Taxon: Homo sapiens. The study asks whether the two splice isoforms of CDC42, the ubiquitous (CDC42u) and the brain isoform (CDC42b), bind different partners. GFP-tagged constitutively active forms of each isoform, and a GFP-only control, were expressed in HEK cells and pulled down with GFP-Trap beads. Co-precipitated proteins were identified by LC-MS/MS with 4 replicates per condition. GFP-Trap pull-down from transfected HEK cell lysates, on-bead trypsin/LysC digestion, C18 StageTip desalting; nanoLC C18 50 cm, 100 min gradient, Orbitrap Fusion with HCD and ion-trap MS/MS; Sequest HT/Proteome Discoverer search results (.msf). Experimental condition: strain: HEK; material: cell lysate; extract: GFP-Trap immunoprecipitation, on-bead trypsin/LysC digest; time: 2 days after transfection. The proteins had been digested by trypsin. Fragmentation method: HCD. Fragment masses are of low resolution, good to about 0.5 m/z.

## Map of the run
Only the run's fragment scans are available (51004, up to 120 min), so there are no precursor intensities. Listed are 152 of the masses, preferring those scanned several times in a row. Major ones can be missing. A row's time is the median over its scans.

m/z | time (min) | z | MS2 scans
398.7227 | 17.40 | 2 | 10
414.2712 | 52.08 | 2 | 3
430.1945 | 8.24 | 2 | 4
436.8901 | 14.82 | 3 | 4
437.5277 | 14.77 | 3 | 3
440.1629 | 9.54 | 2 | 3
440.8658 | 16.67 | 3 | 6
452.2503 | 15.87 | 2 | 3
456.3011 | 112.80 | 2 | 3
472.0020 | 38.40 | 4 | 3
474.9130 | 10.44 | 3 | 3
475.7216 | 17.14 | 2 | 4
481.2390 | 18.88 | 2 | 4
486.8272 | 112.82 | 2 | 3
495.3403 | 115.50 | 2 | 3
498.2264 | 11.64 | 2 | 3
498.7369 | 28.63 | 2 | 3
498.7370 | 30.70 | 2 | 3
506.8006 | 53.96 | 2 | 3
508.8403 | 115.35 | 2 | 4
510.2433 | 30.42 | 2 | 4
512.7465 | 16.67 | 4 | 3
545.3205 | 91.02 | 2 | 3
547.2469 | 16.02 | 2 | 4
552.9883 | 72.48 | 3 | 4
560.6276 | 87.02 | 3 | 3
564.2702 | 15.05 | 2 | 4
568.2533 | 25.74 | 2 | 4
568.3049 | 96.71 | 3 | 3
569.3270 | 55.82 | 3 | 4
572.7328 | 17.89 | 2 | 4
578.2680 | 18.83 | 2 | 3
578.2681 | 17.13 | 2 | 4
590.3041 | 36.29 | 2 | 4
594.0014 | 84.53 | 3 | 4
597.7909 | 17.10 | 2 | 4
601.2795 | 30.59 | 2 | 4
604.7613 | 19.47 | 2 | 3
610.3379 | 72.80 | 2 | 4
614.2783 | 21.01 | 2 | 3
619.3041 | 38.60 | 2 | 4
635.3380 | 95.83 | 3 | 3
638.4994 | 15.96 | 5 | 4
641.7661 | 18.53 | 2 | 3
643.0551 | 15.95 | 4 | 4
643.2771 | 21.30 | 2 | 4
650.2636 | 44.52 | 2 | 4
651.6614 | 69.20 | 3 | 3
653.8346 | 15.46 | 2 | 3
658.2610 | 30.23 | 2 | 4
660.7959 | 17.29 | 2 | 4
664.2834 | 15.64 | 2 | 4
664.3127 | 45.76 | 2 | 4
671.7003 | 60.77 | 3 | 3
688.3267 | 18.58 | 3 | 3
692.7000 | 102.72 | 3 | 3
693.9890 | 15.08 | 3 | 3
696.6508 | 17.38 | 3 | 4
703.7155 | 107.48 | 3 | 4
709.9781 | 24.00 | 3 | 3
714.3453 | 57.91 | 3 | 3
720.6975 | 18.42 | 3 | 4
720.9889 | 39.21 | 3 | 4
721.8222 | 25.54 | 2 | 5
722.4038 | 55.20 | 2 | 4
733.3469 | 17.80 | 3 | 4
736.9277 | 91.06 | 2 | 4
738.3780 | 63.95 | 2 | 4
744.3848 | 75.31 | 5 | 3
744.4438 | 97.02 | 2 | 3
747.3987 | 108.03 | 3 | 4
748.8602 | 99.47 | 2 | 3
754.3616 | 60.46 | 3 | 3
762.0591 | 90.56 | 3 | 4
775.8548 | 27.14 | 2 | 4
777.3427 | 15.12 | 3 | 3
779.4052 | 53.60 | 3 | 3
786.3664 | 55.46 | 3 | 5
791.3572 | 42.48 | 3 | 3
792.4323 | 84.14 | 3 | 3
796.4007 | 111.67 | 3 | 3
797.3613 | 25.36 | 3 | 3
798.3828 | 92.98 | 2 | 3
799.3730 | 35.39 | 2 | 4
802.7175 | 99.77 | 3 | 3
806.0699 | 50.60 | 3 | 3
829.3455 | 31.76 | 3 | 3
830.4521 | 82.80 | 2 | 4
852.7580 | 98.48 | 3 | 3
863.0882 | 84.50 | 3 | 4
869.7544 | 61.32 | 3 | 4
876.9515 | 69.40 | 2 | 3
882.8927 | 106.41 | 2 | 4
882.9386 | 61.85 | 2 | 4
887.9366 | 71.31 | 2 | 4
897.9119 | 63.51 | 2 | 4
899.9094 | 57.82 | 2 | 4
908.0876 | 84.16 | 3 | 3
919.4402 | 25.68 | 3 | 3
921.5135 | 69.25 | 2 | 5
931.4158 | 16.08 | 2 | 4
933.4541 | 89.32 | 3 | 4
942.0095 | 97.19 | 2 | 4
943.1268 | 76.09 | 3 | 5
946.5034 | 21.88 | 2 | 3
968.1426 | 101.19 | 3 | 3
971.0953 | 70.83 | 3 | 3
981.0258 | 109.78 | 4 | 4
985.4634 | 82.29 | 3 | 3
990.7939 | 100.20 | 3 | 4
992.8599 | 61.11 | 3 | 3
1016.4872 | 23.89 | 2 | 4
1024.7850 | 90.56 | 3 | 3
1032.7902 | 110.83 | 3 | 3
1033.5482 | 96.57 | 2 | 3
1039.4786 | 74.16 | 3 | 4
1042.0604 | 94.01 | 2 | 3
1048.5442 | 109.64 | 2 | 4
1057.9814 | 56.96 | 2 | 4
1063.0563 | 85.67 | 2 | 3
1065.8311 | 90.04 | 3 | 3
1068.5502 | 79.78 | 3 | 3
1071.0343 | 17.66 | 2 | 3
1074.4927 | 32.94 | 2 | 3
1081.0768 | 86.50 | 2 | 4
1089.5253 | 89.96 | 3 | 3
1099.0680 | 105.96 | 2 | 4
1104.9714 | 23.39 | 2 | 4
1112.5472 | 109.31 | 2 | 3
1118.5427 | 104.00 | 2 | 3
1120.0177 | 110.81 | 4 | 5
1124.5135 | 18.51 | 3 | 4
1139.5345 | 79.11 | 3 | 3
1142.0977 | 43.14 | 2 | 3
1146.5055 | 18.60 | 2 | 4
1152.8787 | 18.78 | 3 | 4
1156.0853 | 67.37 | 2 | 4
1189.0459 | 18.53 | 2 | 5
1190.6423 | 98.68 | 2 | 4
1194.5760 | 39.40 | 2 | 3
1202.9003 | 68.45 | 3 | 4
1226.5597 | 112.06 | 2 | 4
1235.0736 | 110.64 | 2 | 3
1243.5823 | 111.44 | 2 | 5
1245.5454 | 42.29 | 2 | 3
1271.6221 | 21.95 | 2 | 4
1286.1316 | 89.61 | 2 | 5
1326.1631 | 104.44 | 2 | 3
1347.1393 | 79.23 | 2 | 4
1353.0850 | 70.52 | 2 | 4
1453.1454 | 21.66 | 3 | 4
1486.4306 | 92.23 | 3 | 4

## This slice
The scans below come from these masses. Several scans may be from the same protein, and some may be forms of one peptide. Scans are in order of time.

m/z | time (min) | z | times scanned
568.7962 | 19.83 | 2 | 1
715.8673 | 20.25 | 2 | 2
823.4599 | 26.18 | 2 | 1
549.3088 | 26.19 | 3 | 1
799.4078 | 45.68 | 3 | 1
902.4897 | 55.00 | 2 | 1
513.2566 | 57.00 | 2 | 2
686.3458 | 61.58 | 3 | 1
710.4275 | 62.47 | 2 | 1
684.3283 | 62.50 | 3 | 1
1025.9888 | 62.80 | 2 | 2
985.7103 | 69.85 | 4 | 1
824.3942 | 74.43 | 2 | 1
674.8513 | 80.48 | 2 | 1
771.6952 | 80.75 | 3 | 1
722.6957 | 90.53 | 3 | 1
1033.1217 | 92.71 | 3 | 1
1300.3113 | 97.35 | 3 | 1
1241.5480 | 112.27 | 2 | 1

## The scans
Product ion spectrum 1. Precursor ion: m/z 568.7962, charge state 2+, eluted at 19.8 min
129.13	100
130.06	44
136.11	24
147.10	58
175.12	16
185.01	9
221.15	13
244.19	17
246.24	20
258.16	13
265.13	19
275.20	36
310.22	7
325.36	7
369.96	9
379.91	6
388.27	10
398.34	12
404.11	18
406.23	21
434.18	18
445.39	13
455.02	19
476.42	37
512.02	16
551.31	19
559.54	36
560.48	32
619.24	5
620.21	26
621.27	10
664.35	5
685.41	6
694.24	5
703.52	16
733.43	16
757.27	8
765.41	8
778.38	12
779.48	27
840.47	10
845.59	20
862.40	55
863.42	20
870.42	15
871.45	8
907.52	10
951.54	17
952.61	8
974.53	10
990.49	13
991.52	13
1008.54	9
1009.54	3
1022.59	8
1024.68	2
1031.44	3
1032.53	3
Ions assigned: 147.10 y(1) +K, 275.20 y(2) +K, 404.11 y(3) +E, 703.52 y(5) +WL, 840.47 y(6) +H, 434.18 b(4), 620.21 b(5) +W, 733.43 b(6) +L, 862.40 b(7) +E, 990.49 b(8) +K, 129.13 y(1)-18, 258.16 y(2)-17, 685.41 y(5)-18, 951.54 y(7)-17, 1008.54 y(8)-17, 559.54 precursor-18^2, 621.27 b(5) 13C, 863.42 b(7) 13C, 952.61 y(7)-17 13C, 1009.54 y(8)-17 13C
Peptide candidates:
1. [-17.0265]-QGQHWLEKK - very strong, 99%
Source protein: Signal peptidase complex catalytic subunit SEC11A (SEC11A, P67812)

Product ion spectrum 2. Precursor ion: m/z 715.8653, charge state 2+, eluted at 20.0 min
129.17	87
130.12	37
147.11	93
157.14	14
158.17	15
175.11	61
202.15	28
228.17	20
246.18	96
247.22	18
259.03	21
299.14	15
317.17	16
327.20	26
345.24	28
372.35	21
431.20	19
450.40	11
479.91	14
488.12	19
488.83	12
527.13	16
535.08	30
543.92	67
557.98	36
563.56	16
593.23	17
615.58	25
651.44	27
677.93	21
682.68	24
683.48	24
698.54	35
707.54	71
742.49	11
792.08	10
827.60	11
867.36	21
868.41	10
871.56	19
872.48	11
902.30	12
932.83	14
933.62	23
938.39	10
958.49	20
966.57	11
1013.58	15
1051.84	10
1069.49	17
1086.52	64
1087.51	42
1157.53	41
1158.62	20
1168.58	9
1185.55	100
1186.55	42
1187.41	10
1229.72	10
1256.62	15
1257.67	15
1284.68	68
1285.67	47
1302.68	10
Ions assigned: 147.11 y(1) +K, 246.18 y(2) +V, 345.24 y(3) +V, 742.49 y(6) +RLQ, 871.56 y(7) +E, 557.98 y(9)^2 +NE, 1229.72 y(10) +D, 615.58 y(10)^2, 202.15 b(2) +SN, 317.17 b(3) +D, 431.20 b(4) +N, 958.49 b(8), 479.91 b(8)^2, 1086.52 b(9) +Q, 543.92 b(9)^2, 1185.55 b(10) +V, 593.23 b(10)^2, 1284.68 b(11) +V, 129.17 y(1)-18, 228.17 y(2)-18, 327.20 y(3)-18, 299.14 b(3)-18, 1069.49 b(9)-17, 1168.58 b(10)-17, 1256.62 a(11), 872.48 y(7) 13C, 1087.51 b(9) 13C, 1186.55 b(10) 13C, 1285.67 b(11) 13C
Peptide candidates:
1. SNDNEERLQVVK - very strong, 99%
Source protein: Sister chromatid cohesion protein PDS5 homolog B (PDS5B, Q9NTI5)

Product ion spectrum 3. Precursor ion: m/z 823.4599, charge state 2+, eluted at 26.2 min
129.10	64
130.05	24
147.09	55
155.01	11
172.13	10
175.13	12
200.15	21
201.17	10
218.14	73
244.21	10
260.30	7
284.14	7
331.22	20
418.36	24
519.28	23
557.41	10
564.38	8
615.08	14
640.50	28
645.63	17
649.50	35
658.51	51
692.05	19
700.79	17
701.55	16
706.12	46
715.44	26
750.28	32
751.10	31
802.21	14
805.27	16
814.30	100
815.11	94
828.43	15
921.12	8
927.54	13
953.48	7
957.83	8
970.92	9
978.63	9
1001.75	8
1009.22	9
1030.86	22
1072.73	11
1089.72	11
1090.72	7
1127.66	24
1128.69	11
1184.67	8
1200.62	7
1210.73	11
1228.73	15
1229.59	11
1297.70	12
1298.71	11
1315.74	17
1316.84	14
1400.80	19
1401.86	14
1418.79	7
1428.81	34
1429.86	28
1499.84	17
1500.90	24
Ions assigned: 147.09 y(1) +K, 218.14 y(2) +A, 331.22 y(3) +L, 418.36 y(4) +S, 519.28 y(5) +T, 1089.72 y(10), 645.63 y(12)^2 +AE, 1418.79 y(13) +E, 557.41 b(5), 828.43 b(7) +RD, 927.54 b(8) +V, 1127.66 b(10) +SL, 564.38 b(10)^2, 1228.73 b(11) +T, 615.08 b(11)^2, 1315.74 b(12) +S, 658.51 b(12)^2, 1428.81 b(13) +L, 1499.84 b(14) +A, 750.28 b(14)^2, 129.10 y(1)-18, 1210.73 b(11)-18, 1297.70 b(12)-18, 200.15 a(2) or y(2)-18, 1400.80 y(13)-18 or a(13), 814.30 precursor-18^2, 1090.72 y(10) 13C, 1128.69 b(10) 13C, 1229.59 b(11) 13C, 1316.84 b(12) 13C, 1429.86 b(13) 13C
Peptide candidates:
1. VKEAERDVSLTSLAK - very strong, 99%
Source protein: Gem-associated protein 4 (GEMIN4, P57678)

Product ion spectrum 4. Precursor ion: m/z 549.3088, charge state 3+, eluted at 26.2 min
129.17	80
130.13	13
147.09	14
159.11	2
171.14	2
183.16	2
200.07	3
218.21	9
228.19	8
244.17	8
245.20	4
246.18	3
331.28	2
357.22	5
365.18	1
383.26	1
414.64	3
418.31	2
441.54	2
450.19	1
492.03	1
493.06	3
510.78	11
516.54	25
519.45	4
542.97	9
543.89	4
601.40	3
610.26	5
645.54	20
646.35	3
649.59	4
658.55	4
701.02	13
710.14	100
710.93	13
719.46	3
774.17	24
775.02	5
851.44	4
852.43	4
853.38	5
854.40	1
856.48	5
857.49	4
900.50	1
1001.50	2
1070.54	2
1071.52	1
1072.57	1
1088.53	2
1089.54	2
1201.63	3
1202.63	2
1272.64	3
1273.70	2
Same neutral mass as scan 3, at another charge and at about the same time. Recurring here: that scan's b(12)^2, y(1), y(2), y(3), y(4), y(5) and y(12)^2.
Ions assigned: 147.09 y(1) +K, 218.21 y(2) +A, 331.28 y(3) +L, 418.31 y(4) +S, 519.45 y(5) +T, 719.46 y(7) +SL, 645.54 y(12)^2, 710.14 y(13)^2 +E, 774.17 y(14)^2 +K, 516.54 y(14)^3, 228.19 b(2) +VK, 357.22 b(3) +E, 414.64 b(7)^2, 658.55 b(12)^2, 129.17 y(1)-18, 1201.63 y(11)-17, 701.02 y(13)-18^2, 1202.63 y(11)-17 13C
Peptide candidates:
1. VKEAERDVSLTSLAK - very strong, 99%
Source protein: Gem-associated protein 4 (GEMIN4, P57678)

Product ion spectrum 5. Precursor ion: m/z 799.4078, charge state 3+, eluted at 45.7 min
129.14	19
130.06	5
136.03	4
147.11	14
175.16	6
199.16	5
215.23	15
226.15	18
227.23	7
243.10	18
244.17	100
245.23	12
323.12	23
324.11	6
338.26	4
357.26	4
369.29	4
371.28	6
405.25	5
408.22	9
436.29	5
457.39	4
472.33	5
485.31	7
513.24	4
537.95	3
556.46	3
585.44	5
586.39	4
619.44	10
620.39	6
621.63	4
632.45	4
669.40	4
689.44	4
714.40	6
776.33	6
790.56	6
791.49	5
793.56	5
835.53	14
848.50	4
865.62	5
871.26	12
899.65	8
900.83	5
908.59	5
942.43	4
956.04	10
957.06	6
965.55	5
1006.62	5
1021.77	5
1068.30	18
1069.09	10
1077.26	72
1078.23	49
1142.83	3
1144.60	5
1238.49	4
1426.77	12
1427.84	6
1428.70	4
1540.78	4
Ions assigned: 147.11 y(1) +K, 244.17 y(2) +P, 513.24 y(5) +PGD, 556.46 y(10)^2, 835.53 y(15)^2, 243.10 b(2) +EL, 485.31 b(4) +LE, 942.43 b(16)^2, 1077.26 b(19)^2 +PGD, 129.14 y(1)-18, 226.15 y(2)-18, 965.55 y(9)-17, 408.22 y(11)-18^3, 338.26 b(3)-18, 215.23 a(2), 793.56 precursor-18^3
Peptide candidates:
1. ELLEQNPGKFEELERAPGDPK - strong, 90%
Source protein: TBC1 domain family member 10B (TBC1D10B, Q4KMP7)

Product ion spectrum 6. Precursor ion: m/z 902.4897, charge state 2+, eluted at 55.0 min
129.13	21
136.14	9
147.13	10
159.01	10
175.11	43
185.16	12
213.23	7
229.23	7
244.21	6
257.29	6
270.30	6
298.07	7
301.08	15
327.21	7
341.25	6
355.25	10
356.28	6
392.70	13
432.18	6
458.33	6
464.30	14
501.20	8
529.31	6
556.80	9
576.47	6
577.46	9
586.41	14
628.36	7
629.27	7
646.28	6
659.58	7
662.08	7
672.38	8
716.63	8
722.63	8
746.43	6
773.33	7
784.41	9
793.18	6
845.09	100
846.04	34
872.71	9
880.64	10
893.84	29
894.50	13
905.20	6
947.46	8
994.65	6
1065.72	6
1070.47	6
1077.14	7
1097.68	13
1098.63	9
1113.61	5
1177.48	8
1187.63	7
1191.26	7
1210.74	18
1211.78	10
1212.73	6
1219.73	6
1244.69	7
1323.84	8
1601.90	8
Ions assigned: 175.11 y(1) +R, 628.36 y(6), 784.41 y(7) +R, 845.09 y(16)^2, 301.08 b(3) +DGQ, 464.30 b(4) +Y, 577.46 b(5) +L, 716.63 b(14)^2, 257.29 y(2)-17, 355.25 y(3)-18, 1097.68 y(11)-17, 1210.74 y(12)-17, 1323.84 y(13)-17, 672.38 b(6)-18, 773.33 b(7)-18, 1601.90 a(16), 136.14 imm(Y), 1098.63 y(11)-17 13C, 1211.78 y(12)-17 13C
Peptide candidates:
1. DGQYLLTGGDRGVVVVR - very strong, 99%
Source protein: Lipopolysaccharide-responsive and beige-like anchor protein (LRBA, P50851)

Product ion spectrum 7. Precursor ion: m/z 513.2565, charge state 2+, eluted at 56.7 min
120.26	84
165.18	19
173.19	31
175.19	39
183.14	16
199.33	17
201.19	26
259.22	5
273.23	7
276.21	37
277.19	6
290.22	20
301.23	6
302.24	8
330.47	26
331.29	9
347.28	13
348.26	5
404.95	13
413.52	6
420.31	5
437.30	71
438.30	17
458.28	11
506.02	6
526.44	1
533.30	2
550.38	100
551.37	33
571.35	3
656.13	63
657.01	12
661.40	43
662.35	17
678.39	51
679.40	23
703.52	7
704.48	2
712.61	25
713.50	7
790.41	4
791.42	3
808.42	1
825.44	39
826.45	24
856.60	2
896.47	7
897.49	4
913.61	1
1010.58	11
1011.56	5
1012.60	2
Ions assigned: 175.19 y(1) +R, 290.22 y(2) +D, 437.30 y(3) +F, 550.38 y(4) +L, 678.39 y(5) +Q, 825.44 y(6) +F, 413.52 y(6)^2, 896.47 y(7) +A, 201.19 b(2) +EA, 348.26 b(3) +F, 273.23 y(2)-17, 420.31 y(3)-17, 533.30 y(4)-17, 661.40 y(5)-17, 808.42 y(6)-17, 183.14 b(2)-18, 458.28 b(4)-18, 571.35 b(5)-18, 173.19 a(2), 120.26 imm(F), 438.30 y(3) 13C, 551.37 y(4) 13C, 662.35 y(5)-17 13C, 679.40 y(5) 13C, 826.45 y(6) 13C, 897.49 y(7) 13C
Peptide candidates:
1. EAFQLFDR - very strong, 99%
Source protein: Myosin light polypeptide 6 (MYL6, P60660)

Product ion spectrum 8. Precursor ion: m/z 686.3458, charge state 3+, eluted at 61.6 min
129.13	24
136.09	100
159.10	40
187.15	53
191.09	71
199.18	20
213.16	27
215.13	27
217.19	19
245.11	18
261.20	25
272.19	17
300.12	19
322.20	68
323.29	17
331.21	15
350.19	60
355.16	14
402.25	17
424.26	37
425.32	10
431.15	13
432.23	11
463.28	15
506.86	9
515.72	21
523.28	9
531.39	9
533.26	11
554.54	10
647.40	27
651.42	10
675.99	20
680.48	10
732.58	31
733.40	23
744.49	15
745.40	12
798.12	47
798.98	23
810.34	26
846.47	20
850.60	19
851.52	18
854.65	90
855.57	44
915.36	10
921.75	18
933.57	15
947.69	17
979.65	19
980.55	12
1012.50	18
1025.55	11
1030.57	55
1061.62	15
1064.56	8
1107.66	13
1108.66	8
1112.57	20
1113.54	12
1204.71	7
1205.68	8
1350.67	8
Ions assigned: 261.20 y(3) +GGK, 424.26 y(4) +Y, 523.28 y(5) +V, 651.42 y(6) +Q, 850.60 y(8) +AQ, 979.65 y(9) +E, 1107.66 y(10) +K, 554.54 y(10)^2, 1350.67 y(12) +NE, 675.99 y(12)^2, 732.58 y(13)^2 +L, 798.12 y(14)^2 +M, 854.65 y(15)^2 +L, 947.69 y(16)^2 +W, 350.19 b(2) +YW, 463.28 b(3) +L, 129.13 y(1)-18, 187.15 y(2)-17, 322.20 a(2), 680.48 precursor-18^3, 136.09 imm(Y), 159.10 imm(W), 425.32 y(4) 13C, 980.55 y(9) 13C, 1108.66 y(10) 13C
Peptide candidates:
1. YWLMLNEKEAQQVYGGK - very strong, 99%
Source protein: Prostaglandin E synthase 2 (PTGES2, Q9H7Z7)

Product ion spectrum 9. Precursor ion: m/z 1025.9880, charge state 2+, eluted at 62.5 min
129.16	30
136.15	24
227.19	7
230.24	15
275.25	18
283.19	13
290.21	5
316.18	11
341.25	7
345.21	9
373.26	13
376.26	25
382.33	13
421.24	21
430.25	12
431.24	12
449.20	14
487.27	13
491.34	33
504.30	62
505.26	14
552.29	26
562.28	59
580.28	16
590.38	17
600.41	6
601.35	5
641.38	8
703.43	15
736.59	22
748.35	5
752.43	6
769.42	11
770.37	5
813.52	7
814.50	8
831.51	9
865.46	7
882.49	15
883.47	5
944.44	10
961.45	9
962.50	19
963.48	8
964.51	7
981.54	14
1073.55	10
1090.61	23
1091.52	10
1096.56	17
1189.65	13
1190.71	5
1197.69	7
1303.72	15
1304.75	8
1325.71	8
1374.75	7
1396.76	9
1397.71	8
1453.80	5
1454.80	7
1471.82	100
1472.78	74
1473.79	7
Ions assigned: 275.25 y(3) +KAG, 376.26 y(4) +T, 491.34 y(5) +D, 590.38 y(6) +V, 703.43 y(7) +L, 831.51 y(8) +Q, 962.50 y(9) +M, 1090.61 y(10) +Q, 1189.65 y(11) +V, 1303.72 y(12) +N, 1374.75 y(13) +A, 1471.82 y(14) +P, 736.59 y(14)^2, 449.20 b(6), 580.28 b(7) +M, 748.35 b(9) +PA, 961.45 b(11) +NV, 129.16 y(2)-18, 813.52 y(8)-18, 814.50 y(8)-17, 1073.55 y(10)-17, 1453.80 y(14)-18, 1454.80 y(14)-17, 562.28 b(7)-18, 944.44 b(11)-17, 421.24 a(6), 552.29 a(7), 136.15 imm(Y), 963.48 y(9) 13C, 1091.52 y(10) 13C, 1190.71 y(11) 13C, 1304.75 y(12) 13C, 1472.78 y(14) 13C
Peptide candidates:
1. GGYGGGMPANVQMQLVDTKAG - very strong, 99%
Source protein: CDC42 small effector protein 2 (CDC42SE2, Q9NRR3)

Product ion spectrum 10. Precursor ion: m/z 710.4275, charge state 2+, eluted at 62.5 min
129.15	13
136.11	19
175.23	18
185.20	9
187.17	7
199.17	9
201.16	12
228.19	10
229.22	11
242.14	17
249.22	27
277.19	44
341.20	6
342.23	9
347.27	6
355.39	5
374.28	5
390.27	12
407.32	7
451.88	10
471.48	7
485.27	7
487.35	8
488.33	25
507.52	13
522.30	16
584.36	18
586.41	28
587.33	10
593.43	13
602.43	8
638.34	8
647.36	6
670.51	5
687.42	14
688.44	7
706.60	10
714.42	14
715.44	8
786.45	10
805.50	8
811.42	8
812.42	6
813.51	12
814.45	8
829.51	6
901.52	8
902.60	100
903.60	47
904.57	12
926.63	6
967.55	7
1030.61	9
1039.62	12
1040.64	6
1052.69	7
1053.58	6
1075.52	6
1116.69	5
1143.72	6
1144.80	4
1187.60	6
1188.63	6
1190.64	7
Ions assigned: 175.23 y(1) +R, 522.30 y(4) +PLH, 593.43 y(5) +A, 706.60 y(6) +L, 805.50 y(7) +V, 902.60 y(8) +P, 451.88 y(8)^2, 1030.61 y(9) +Q, 1143.72 y(10) +L, 277.19 b(2) +YL, 390.27 b(3) +L, 714.42 b(6) +QPV, 407.32 y(3)-18, 249.22 a(2), 967.55 a(9), 715.44 b(6) 13C, 903.60 y(8) 13C, 1144.80 y(10) 13C
Peptide candidates:
1. YLLQPVLAPLHR - very strong, 99%
Source protein: Transport and Golgi organization protein 6 homolog (TANGO6, Q9C0B7)

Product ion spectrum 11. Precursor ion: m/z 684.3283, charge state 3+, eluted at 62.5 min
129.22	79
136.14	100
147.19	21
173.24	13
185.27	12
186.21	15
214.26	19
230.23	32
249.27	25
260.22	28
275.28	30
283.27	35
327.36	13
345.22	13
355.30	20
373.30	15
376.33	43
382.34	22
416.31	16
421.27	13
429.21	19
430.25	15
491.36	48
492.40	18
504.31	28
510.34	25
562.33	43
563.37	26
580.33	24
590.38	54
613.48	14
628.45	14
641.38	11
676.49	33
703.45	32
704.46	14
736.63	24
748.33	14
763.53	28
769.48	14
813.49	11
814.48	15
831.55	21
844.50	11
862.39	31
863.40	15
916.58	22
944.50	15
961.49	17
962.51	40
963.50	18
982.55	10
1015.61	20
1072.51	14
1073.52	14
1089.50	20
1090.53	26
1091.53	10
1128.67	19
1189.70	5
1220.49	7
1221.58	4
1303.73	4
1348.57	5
Same neutral mass as scan 9, at another charge and at about the same time. Recurring here: scan 9's y(6), y(7), y(8), y(9), y(10), y(11), y(12) and y(14)^2.
Ions assigned: 147.19 y(2) +AG, 275.28 y(3) +K, 376.33 y(4) +T, 491.36 y(5) +D, 590.38 y(6) +V, 703.45 y(7) +L, 831.55 y(8) +Q, 416.31 y(8)^2, 962.51 y(9) +M, 1090.53 y(10) +Q, 1189.70 y(11) +V, 1303.73 y(12) +N, 736.63 y(14)^2 +PA, 580.33 b(7), 748.33 b(9) +PA, 862.39 b(10) +N, 961.49 b(11) +V, 1089.50 b(12) +Q, 1220.49 b(13) +M, 1348.57 b(14) +Q, 129.22 y(2)-18, 813.49 y(8)-18, 814.48 y(8)-17, 260.22 b(3)-18, 562.33 b(7)-18, 421.27 a(6), 136.14 imm(Y), 492.40 y(5) 13C, 704.46 y(7) 13C, 863.40 b(10) 13C, 963.50 y(9) 13C, 1091.53 y(10) 13C, 1221.58 b(13) 13C
Peptide candidates:
1. GGYGGGMPANVQMQLVDTKAG - very strong, 99%
Source protein: CDC42 small effector protein 2 (CDC42SE2, Q9NRR3)

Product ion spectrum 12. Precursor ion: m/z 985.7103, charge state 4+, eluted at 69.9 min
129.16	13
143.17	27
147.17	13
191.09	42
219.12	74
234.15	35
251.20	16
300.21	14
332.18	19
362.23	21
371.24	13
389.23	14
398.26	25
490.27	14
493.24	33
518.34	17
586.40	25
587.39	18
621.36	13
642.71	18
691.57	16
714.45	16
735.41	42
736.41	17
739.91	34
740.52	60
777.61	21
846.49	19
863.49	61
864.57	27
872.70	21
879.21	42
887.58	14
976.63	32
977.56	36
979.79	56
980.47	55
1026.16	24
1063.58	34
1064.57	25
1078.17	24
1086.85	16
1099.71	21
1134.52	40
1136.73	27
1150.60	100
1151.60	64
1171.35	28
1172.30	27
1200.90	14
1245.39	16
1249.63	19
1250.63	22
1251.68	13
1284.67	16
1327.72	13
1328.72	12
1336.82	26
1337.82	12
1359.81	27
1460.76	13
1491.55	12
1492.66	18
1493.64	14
Ions assigned: 147.17 y(1) +K, 234.15 y(2) +S, 362.23 y(3) +Q, 493.24 y(4) +M, 621.36 y(5) +Q, 735.41 y(6) +N, 863.49 y(7) +Q, 976.63 y(8) +I, 1063.58 y(9) +S, 1150.60 y(10) +S, 1249.63 y(11) +V, 1284.67 y(36)^3, 219.12 b(2) +SM, 332.18 b(3) +I, 389.23 b(4) +G, 518.34 b(5) +E, 977.56 b(9), 1026.16 b(20)^2, 1099.71 b(21)^2 +F, 1245.39 b(24)^2 +SGM[+15.9949], 129.16 y(1)-18, 371.24 b(4)-18, 191.09 a(2), 490.27 a(5), 1336.82 y(12) or b(26)-18^2, 736.41 y(6) 13C, 864.57 y(7) 13C, 1064.57 y(9) 13C, 1151.60 y(10) 13C
Peptide candidates:
1. SMIGEPTNFVHTAHVGSGDLFSGM[+15.9949]NSVSSIQNQMQSK isolated at M+1 - very strong, 98%
Source protein: CDC42 small effector protein 2 (CDC42SE2, Q9NRR3)

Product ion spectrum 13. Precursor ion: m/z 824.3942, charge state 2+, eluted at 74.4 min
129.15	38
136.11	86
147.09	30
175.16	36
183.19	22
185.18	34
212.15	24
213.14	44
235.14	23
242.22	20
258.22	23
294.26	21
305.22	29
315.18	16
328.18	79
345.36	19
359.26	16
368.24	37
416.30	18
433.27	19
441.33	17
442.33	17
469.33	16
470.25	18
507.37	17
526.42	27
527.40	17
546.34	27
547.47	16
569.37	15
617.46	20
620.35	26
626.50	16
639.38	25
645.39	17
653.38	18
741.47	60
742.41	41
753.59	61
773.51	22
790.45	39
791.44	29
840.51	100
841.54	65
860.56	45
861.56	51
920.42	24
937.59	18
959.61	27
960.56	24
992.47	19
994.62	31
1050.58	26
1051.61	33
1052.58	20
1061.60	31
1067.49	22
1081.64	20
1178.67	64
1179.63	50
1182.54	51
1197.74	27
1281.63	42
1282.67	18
Ions assigned: 175.16 y(1) +R, 507.37 y(5), 620.35 y(6) +L, 790.45 y(8) +AV, 937.59 y(9) +F, 469.33 y(9)^2, 994.62 y(10) +G, 1081.64 y(11) +S, 1178.67 y(12) +P, 753.59 y(15)^2 +PDD, 470.25 b(5), 773.51 y(8)-17, 920.42 y(9)-17, 1281.63 b(14)-18, 212.15 a(3), 442.33 a(5), 1179.63 y(12) 13C, 1282.67 b(14)-18 13C
Peptide candidates:
1. AAPDDPSGFAVLASCAR - strong, 90%
Source protein: Sedoheptulokinase (SHPK, Q9UHJ6)

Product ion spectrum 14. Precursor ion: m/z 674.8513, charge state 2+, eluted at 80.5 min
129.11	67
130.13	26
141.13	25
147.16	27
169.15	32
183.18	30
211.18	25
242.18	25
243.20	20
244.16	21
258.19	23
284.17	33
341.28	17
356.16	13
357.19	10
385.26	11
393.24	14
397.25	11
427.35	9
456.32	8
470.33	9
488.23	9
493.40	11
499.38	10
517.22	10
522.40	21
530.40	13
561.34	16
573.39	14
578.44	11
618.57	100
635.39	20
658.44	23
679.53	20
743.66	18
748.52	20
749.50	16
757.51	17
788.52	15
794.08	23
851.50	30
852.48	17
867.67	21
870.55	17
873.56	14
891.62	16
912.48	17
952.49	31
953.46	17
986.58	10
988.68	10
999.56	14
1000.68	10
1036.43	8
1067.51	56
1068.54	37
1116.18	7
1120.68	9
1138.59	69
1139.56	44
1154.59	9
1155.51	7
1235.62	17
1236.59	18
Ions assigned: 393.24 y(3) +FAR, 522.40 y(4) +E, 635.39 y(5) +L, 748.52 y(6) +L, 851.50 y(7) +C, 952.49 y(8) +T, 1067.51 y(9) +D, 1138.59 y(10) +A, 1235.62 y(11) +P, 618.57 y(11)^2, 211.18 b(2) +LP, 397.25 b(4) +AD, 183.18 a(2), 470.33 a(5), 852.48 y(7) 13C, 953.46 y(8) 13C, 1068.54 y(9) 13C, 1139.56 y(10) 13C
Peptide candidates:
1. LPADTCLLEFAR - strong, 90%
Source protein: Lysophosphatidylcholine acyltransferase 1 (LPCAT1, Q8NF37)

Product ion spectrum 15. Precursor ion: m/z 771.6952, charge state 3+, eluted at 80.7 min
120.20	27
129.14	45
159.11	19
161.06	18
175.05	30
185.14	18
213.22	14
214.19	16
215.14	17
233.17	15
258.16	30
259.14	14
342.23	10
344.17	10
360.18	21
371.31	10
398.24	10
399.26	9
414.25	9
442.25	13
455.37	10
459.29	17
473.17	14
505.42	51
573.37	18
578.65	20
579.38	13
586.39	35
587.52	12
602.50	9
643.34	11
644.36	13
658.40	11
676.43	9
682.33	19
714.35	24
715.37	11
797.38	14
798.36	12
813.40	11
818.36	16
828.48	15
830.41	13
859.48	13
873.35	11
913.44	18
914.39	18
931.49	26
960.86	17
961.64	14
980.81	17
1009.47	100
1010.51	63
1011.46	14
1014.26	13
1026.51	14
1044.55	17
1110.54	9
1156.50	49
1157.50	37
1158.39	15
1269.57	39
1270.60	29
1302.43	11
Ions assigned: 175.05 y(1) +R, 579.38 y(4) +EFK, 682.33 y(5) +C, 797.38 y(6) +D, 1009.47 y(8) +PD, 505.42 y(8)^2, 1156.50 y(9) +F, 1269.57 y(10) +I, 360.18 b(4), 459.29 b(5) +V, 818.36 b(8) +EDD, 931.49 b(9) +L, 1044.55 b(10) +I, 442.25 b(5)-17, 913.44 b(9)-18, 1026.51 b(10)-18, 161.06 a(2), 120.20 imm(F), 1010.51 y(8) 13C, 1157.50 y(9) 13C, 1270.60 y(10) 13C
Peptide candidates:
1. TSGNVEDDLIIFPDDCEFKR - strong, 90%
Source protein: Proteasomal ubiquitin receptor ADRM1 (ADRM1, Q16186)

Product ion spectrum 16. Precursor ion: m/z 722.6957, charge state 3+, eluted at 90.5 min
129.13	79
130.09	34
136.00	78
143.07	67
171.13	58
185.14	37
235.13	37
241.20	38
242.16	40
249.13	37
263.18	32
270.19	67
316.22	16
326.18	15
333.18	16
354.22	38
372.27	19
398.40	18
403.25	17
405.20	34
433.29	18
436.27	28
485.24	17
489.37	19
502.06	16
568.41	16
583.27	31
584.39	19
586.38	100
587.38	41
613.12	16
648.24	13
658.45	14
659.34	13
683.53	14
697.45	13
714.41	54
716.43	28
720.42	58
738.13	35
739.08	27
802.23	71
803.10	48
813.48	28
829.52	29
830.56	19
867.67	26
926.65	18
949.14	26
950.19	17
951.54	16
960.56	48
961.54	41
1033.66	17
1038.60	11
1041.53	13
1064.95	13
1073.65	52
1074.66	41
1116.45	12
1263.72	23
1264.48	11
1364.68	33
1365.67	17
Ions assigned: 333.18 y(2) +WK, 436.27 y(3) +C, 583.27 y(4) +F, 720.42 y(5) +H, 1033.66 y(8) +SLI, 1263.72 y(10) +DD, 1364.68 y(11) +T, 867.67 y(14)^2 +IQQ, 949.14 y(15)^2 +Y, 171.13 b(2) +GL, 270.19 b(3) +V, 433.29 b(4) +Y, 129.13 y(1)-18, 316.22 y(2)-17, 658.45 b(12)-18^2, 143.07 a(2), 242.16 a(3), 136.00 imm(Y), 1365.67 y(11) 13C
Peptide candidates:
1. GLVYIQQTDDSLIHFCWK - strong, 90%
Source protein: Proteasomal ubiquitin receptor ADRM1 (ADRM1, Q16186)

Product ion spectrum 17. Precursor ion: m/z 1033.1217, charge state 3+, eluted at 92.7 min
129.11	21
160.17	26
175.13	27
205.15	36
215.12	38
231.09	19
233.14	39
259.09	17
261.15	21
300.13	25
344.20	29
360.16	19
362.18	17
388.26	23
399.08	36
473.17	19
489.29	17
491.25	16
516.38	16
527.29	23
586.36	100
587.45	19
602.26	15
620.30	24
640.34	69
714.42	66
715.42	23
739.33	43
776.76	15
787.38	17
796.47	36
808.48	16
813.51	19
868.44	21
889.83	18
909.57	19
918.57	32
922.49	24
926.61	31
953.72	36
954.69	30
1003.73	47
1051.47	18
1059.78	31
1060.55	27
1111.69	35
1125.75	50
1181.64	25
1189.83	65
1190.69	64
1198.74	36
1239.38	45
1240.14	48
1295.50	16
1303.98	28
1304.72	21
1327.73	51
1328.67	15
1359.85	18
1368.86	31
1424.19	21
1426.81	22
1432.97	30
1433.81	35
Ions assigned: 175.13 y(1) +R, 516.38 y(4) +ELV, 808.48 y(6) +YE, 922.49 y(7) +N, 889.83 y(15)^2, 918.57 y(16)^2 +G, 953.72 y(17)^2 +A, 1003.73 y(18)^2 +V, 1059.78 y(19)^2 +L, 1125.75 y(20)^2 +M, 1189.83 y(21)^2 +E, 1239.38 y(22)^2 +V, 1303.98 y(23)^2 +E, 1368.86 y(24)^2 +E, 1432.97 y(25)^2 +E, 233.14 b(2) +MT, 362.18 b(3) +E, 491.25 b(4) +E, 620.30 b(5) +E, 360.16 b(6)^2 +V, 909.57 y(16)-18^2, 1359.85 y(24)-18^2, 1424.19 y(25)-18^2, 215.12 b(2)-18, 344.20 b(3)-18, 473.17 b(4)-18, 602.26 b(5)-18, 205.15 a(2)
Peptide candidates:
1. MTEEEVEMLVAGHEDSN[+0.9840]GCINYEELVR - moderate, 75%
Source protein: a variant or close relative of Myosin light polypeptide 6 (MYL6, P60660), if the peptide is right

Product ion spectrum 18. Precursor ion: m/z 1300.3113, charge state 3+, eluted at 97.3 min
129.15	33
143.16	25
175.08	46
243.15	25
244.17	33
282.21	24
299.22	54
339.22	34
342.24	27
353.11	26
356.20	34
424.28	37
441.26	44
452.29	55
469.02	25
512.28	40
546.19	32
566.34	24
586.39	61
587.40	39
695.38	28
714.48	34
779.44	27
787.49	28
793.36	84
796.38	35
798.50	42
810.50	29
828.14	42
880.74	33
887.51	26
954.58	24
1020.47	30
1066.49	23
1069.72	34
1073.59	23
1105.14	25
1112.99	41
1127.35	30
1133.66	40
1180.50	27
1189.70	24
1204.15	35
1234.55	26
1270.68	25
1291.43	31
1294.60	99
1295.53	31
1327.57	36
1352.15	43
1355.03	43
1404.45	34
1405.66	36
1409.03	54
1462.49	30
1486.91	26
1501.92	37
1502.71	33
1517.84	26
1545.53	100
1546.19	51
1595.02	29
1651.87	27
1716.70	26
Ions assigned: 175.08 y(1) +R, 887.51 y(7), 1404.45 y(12), 1517.84 y(13) +L, 828.14 y(14)^2 +H, 1020.47 y(18)^2, 1069.72 y(19)^2 +V, 1105.14 y(20)^2 +A, 1352.15 y(24)^2, 1409.03 y(25)^2 +N, 1501.92 y(26)^2 +W, 1545.53 y(27)^2 +S, 1595.02 y(28)^2 +V, 1651.87 y(29)^2 +N, 299.22 b(3) +QAV, 356.20 b(4) +G, 810.50 b(8), 1291.43 b(24)^2, 282.21 b(3)-17, 1180.50 b(11)-17, 1066.49 b(20)^2 or b(10)-17, 1294.60 precursor-18^3
Peptide candidates:
1. QAVGIQNVSWNYDQSAVVATLHLSEATENNVAWQR - very strong, 99%
Source protein: Ubiquinone biosynthesis monooxygenase COQ6, mitochondrial (COQ6, Q9Y2Z9)

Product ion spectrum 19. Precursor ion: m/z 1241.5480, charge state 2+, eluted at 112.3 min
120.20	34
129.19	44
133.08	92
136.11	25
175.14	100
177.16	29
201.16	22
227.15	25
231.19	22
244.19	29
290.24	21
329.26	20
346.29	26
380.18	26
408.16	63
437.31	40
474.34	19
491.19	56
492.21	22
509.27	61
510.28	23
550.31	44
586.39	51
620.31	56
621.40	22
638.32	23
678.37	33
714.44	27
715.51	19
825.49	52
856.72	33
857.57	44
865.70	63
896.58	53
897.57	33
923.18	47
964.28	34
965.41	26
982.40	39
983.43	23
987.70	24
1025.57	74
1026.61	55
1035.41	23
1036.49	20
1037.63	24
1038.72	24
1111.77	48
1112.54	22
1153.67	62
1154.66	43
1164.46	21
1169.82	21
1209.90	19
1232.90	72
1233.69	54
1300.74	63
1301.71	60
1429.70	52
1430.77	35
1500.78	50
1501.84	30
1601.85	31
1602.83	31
Relative to scan 7, the neutral mass is about 1456.58 Da heavier. Shared peaks include that scan's y(1), y(2), y(3), y(4), y(5), y(6) and y(7).
Ions assigned: 175.14 y(1) +R, 290.24 y(2) +D, 437.31 y(3) +F, 550.31 y(4) +L, 678.37 y(5) +Q, 825.49 y(6) +F, 896.58 y(7) +A, 1025.57 y(8) +E, 1153.67 y(9) +K, 1300.74 y(10) +F, 1429.70 y(11) +E, 1500.78 y(12) +A, 1601.85 y(13) +T, 865.70 y(14)^2 +Q, 923.18 y(15)^2 +D, 987.70 y(16)^2 +E, 1111.77 y(18)^2 +FT, 408.16 b(3) +[+42.0106]-CDF, 509.27 b(4) +T, 638.32 b(5) +E, 982.40 b(8) +DQT, 491.19 b(4)-18, 620.31 b(5)-18, 1035.41 b(9)-18, 1164.46 b(10)-18, 380.18 a(3), 1232.90 precursor-18^2, 120.20 imm(F), 492.21 b(4)-18 13C, 510.28 b(4) 13C, 621.40 b(5)-18 13C, 897.57 y(7) 13C, 983.43 b(8) 13C, 1026.61 y(8) 13C, 1154.66 y(9) 13C, 1301.71 y(10) 13C, 1430.77 y(11) 13C, 1501.84 y(12) 13C, 1602.83 y(13) 13C
Peptide candidates:
1. [+42.0106]-CDFTEDQTAEFKEAFQLFDR - strong, 90%
Source protein: Myosin light polypeptide 6 (MYL6, P60660)

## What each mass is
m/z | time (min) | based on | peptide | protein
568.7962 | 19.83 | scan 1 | [-17.0265]-QGQHWLEKK | SEC11A
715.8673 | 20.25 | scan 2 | SNDNEERLQVVK | PDS5B
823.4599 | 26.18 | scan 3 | VKEAERDVSLTSLAK | GEMIN4
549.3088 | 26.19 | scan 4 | VKEAERDVSLTSLAK | GEMIN4
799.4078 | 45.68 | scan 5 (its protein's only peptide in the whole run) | ELLEQNPGKFEELERAPGDPK | TBC1D10B (rests on one peptide)
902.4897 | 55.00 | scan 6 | DGQYLLTGGDRGVVVVR | LRBA
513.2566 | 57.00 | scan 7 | EAFQLFDR | MYL6
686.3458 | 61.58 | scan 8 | YWLMLNEKEAQQVYGGK | PTGES2
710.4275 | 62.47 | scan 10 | YLLQPVLAPLHR | TANGO6
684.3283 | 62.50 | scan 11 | GGYGGGMPANVQMQLVDTKAG | CDC42SE2
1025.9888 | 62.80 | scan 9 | GGYGGGMPANVQMQLVDTKAG | CDC42SE2
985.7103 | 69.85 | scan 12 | SMIGEPTNFVHTAHVGSGDLFSGM[+15.9949]NSVSSIQNQMQSK isolated at M+1 | CDC42SE2
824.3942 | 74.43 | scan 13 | AAPDDPSGFAVLASCAR | SHPK
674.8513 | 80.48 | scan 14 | LPADTCLLEFAR | LPCAT1
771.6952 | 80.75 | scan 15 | TSGNVEDDLIIFPDDCEFKR | ADRM1
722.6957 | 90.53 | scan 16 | GLVYIQQTDDSLIHFCWK | ADRM1
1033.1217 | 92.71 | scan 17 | MTEEEVEMLVAGHEDSN[+0.9840]GCINYEELVR (uncertain) | a variant or close relative of MYL6, if the peptide is right
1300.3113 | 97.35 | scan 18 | QAVGIQNVSWNYDQSAVVATLHLSEATENNVAWQR | COQ6
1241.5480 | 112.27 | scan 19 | [+42.0106]-CDFTEDQTAEFKEAFQLFDR | MYL6

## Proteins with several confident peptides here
- Scans 7 and 19: 2 peptides of Myosin light polypeptide 6 (MYL6, P60660). These scans cover residues 2-21 of its 151 residues. Scan 17 may belong here too.
- Scans 9, 11 and 12: 2 peptides of CDC42 small effector protein 2 (CDC42SE2, Q9NRR3). These scans cover residues 27-84 of its 84 residues.
- Scans 15 and 16: 2 peptides of Proteasomal ubiquitin receptor ADRM1 (ADRM1, Q16186). These scans cover residues 45-62 and 65-84 of its 407 residues.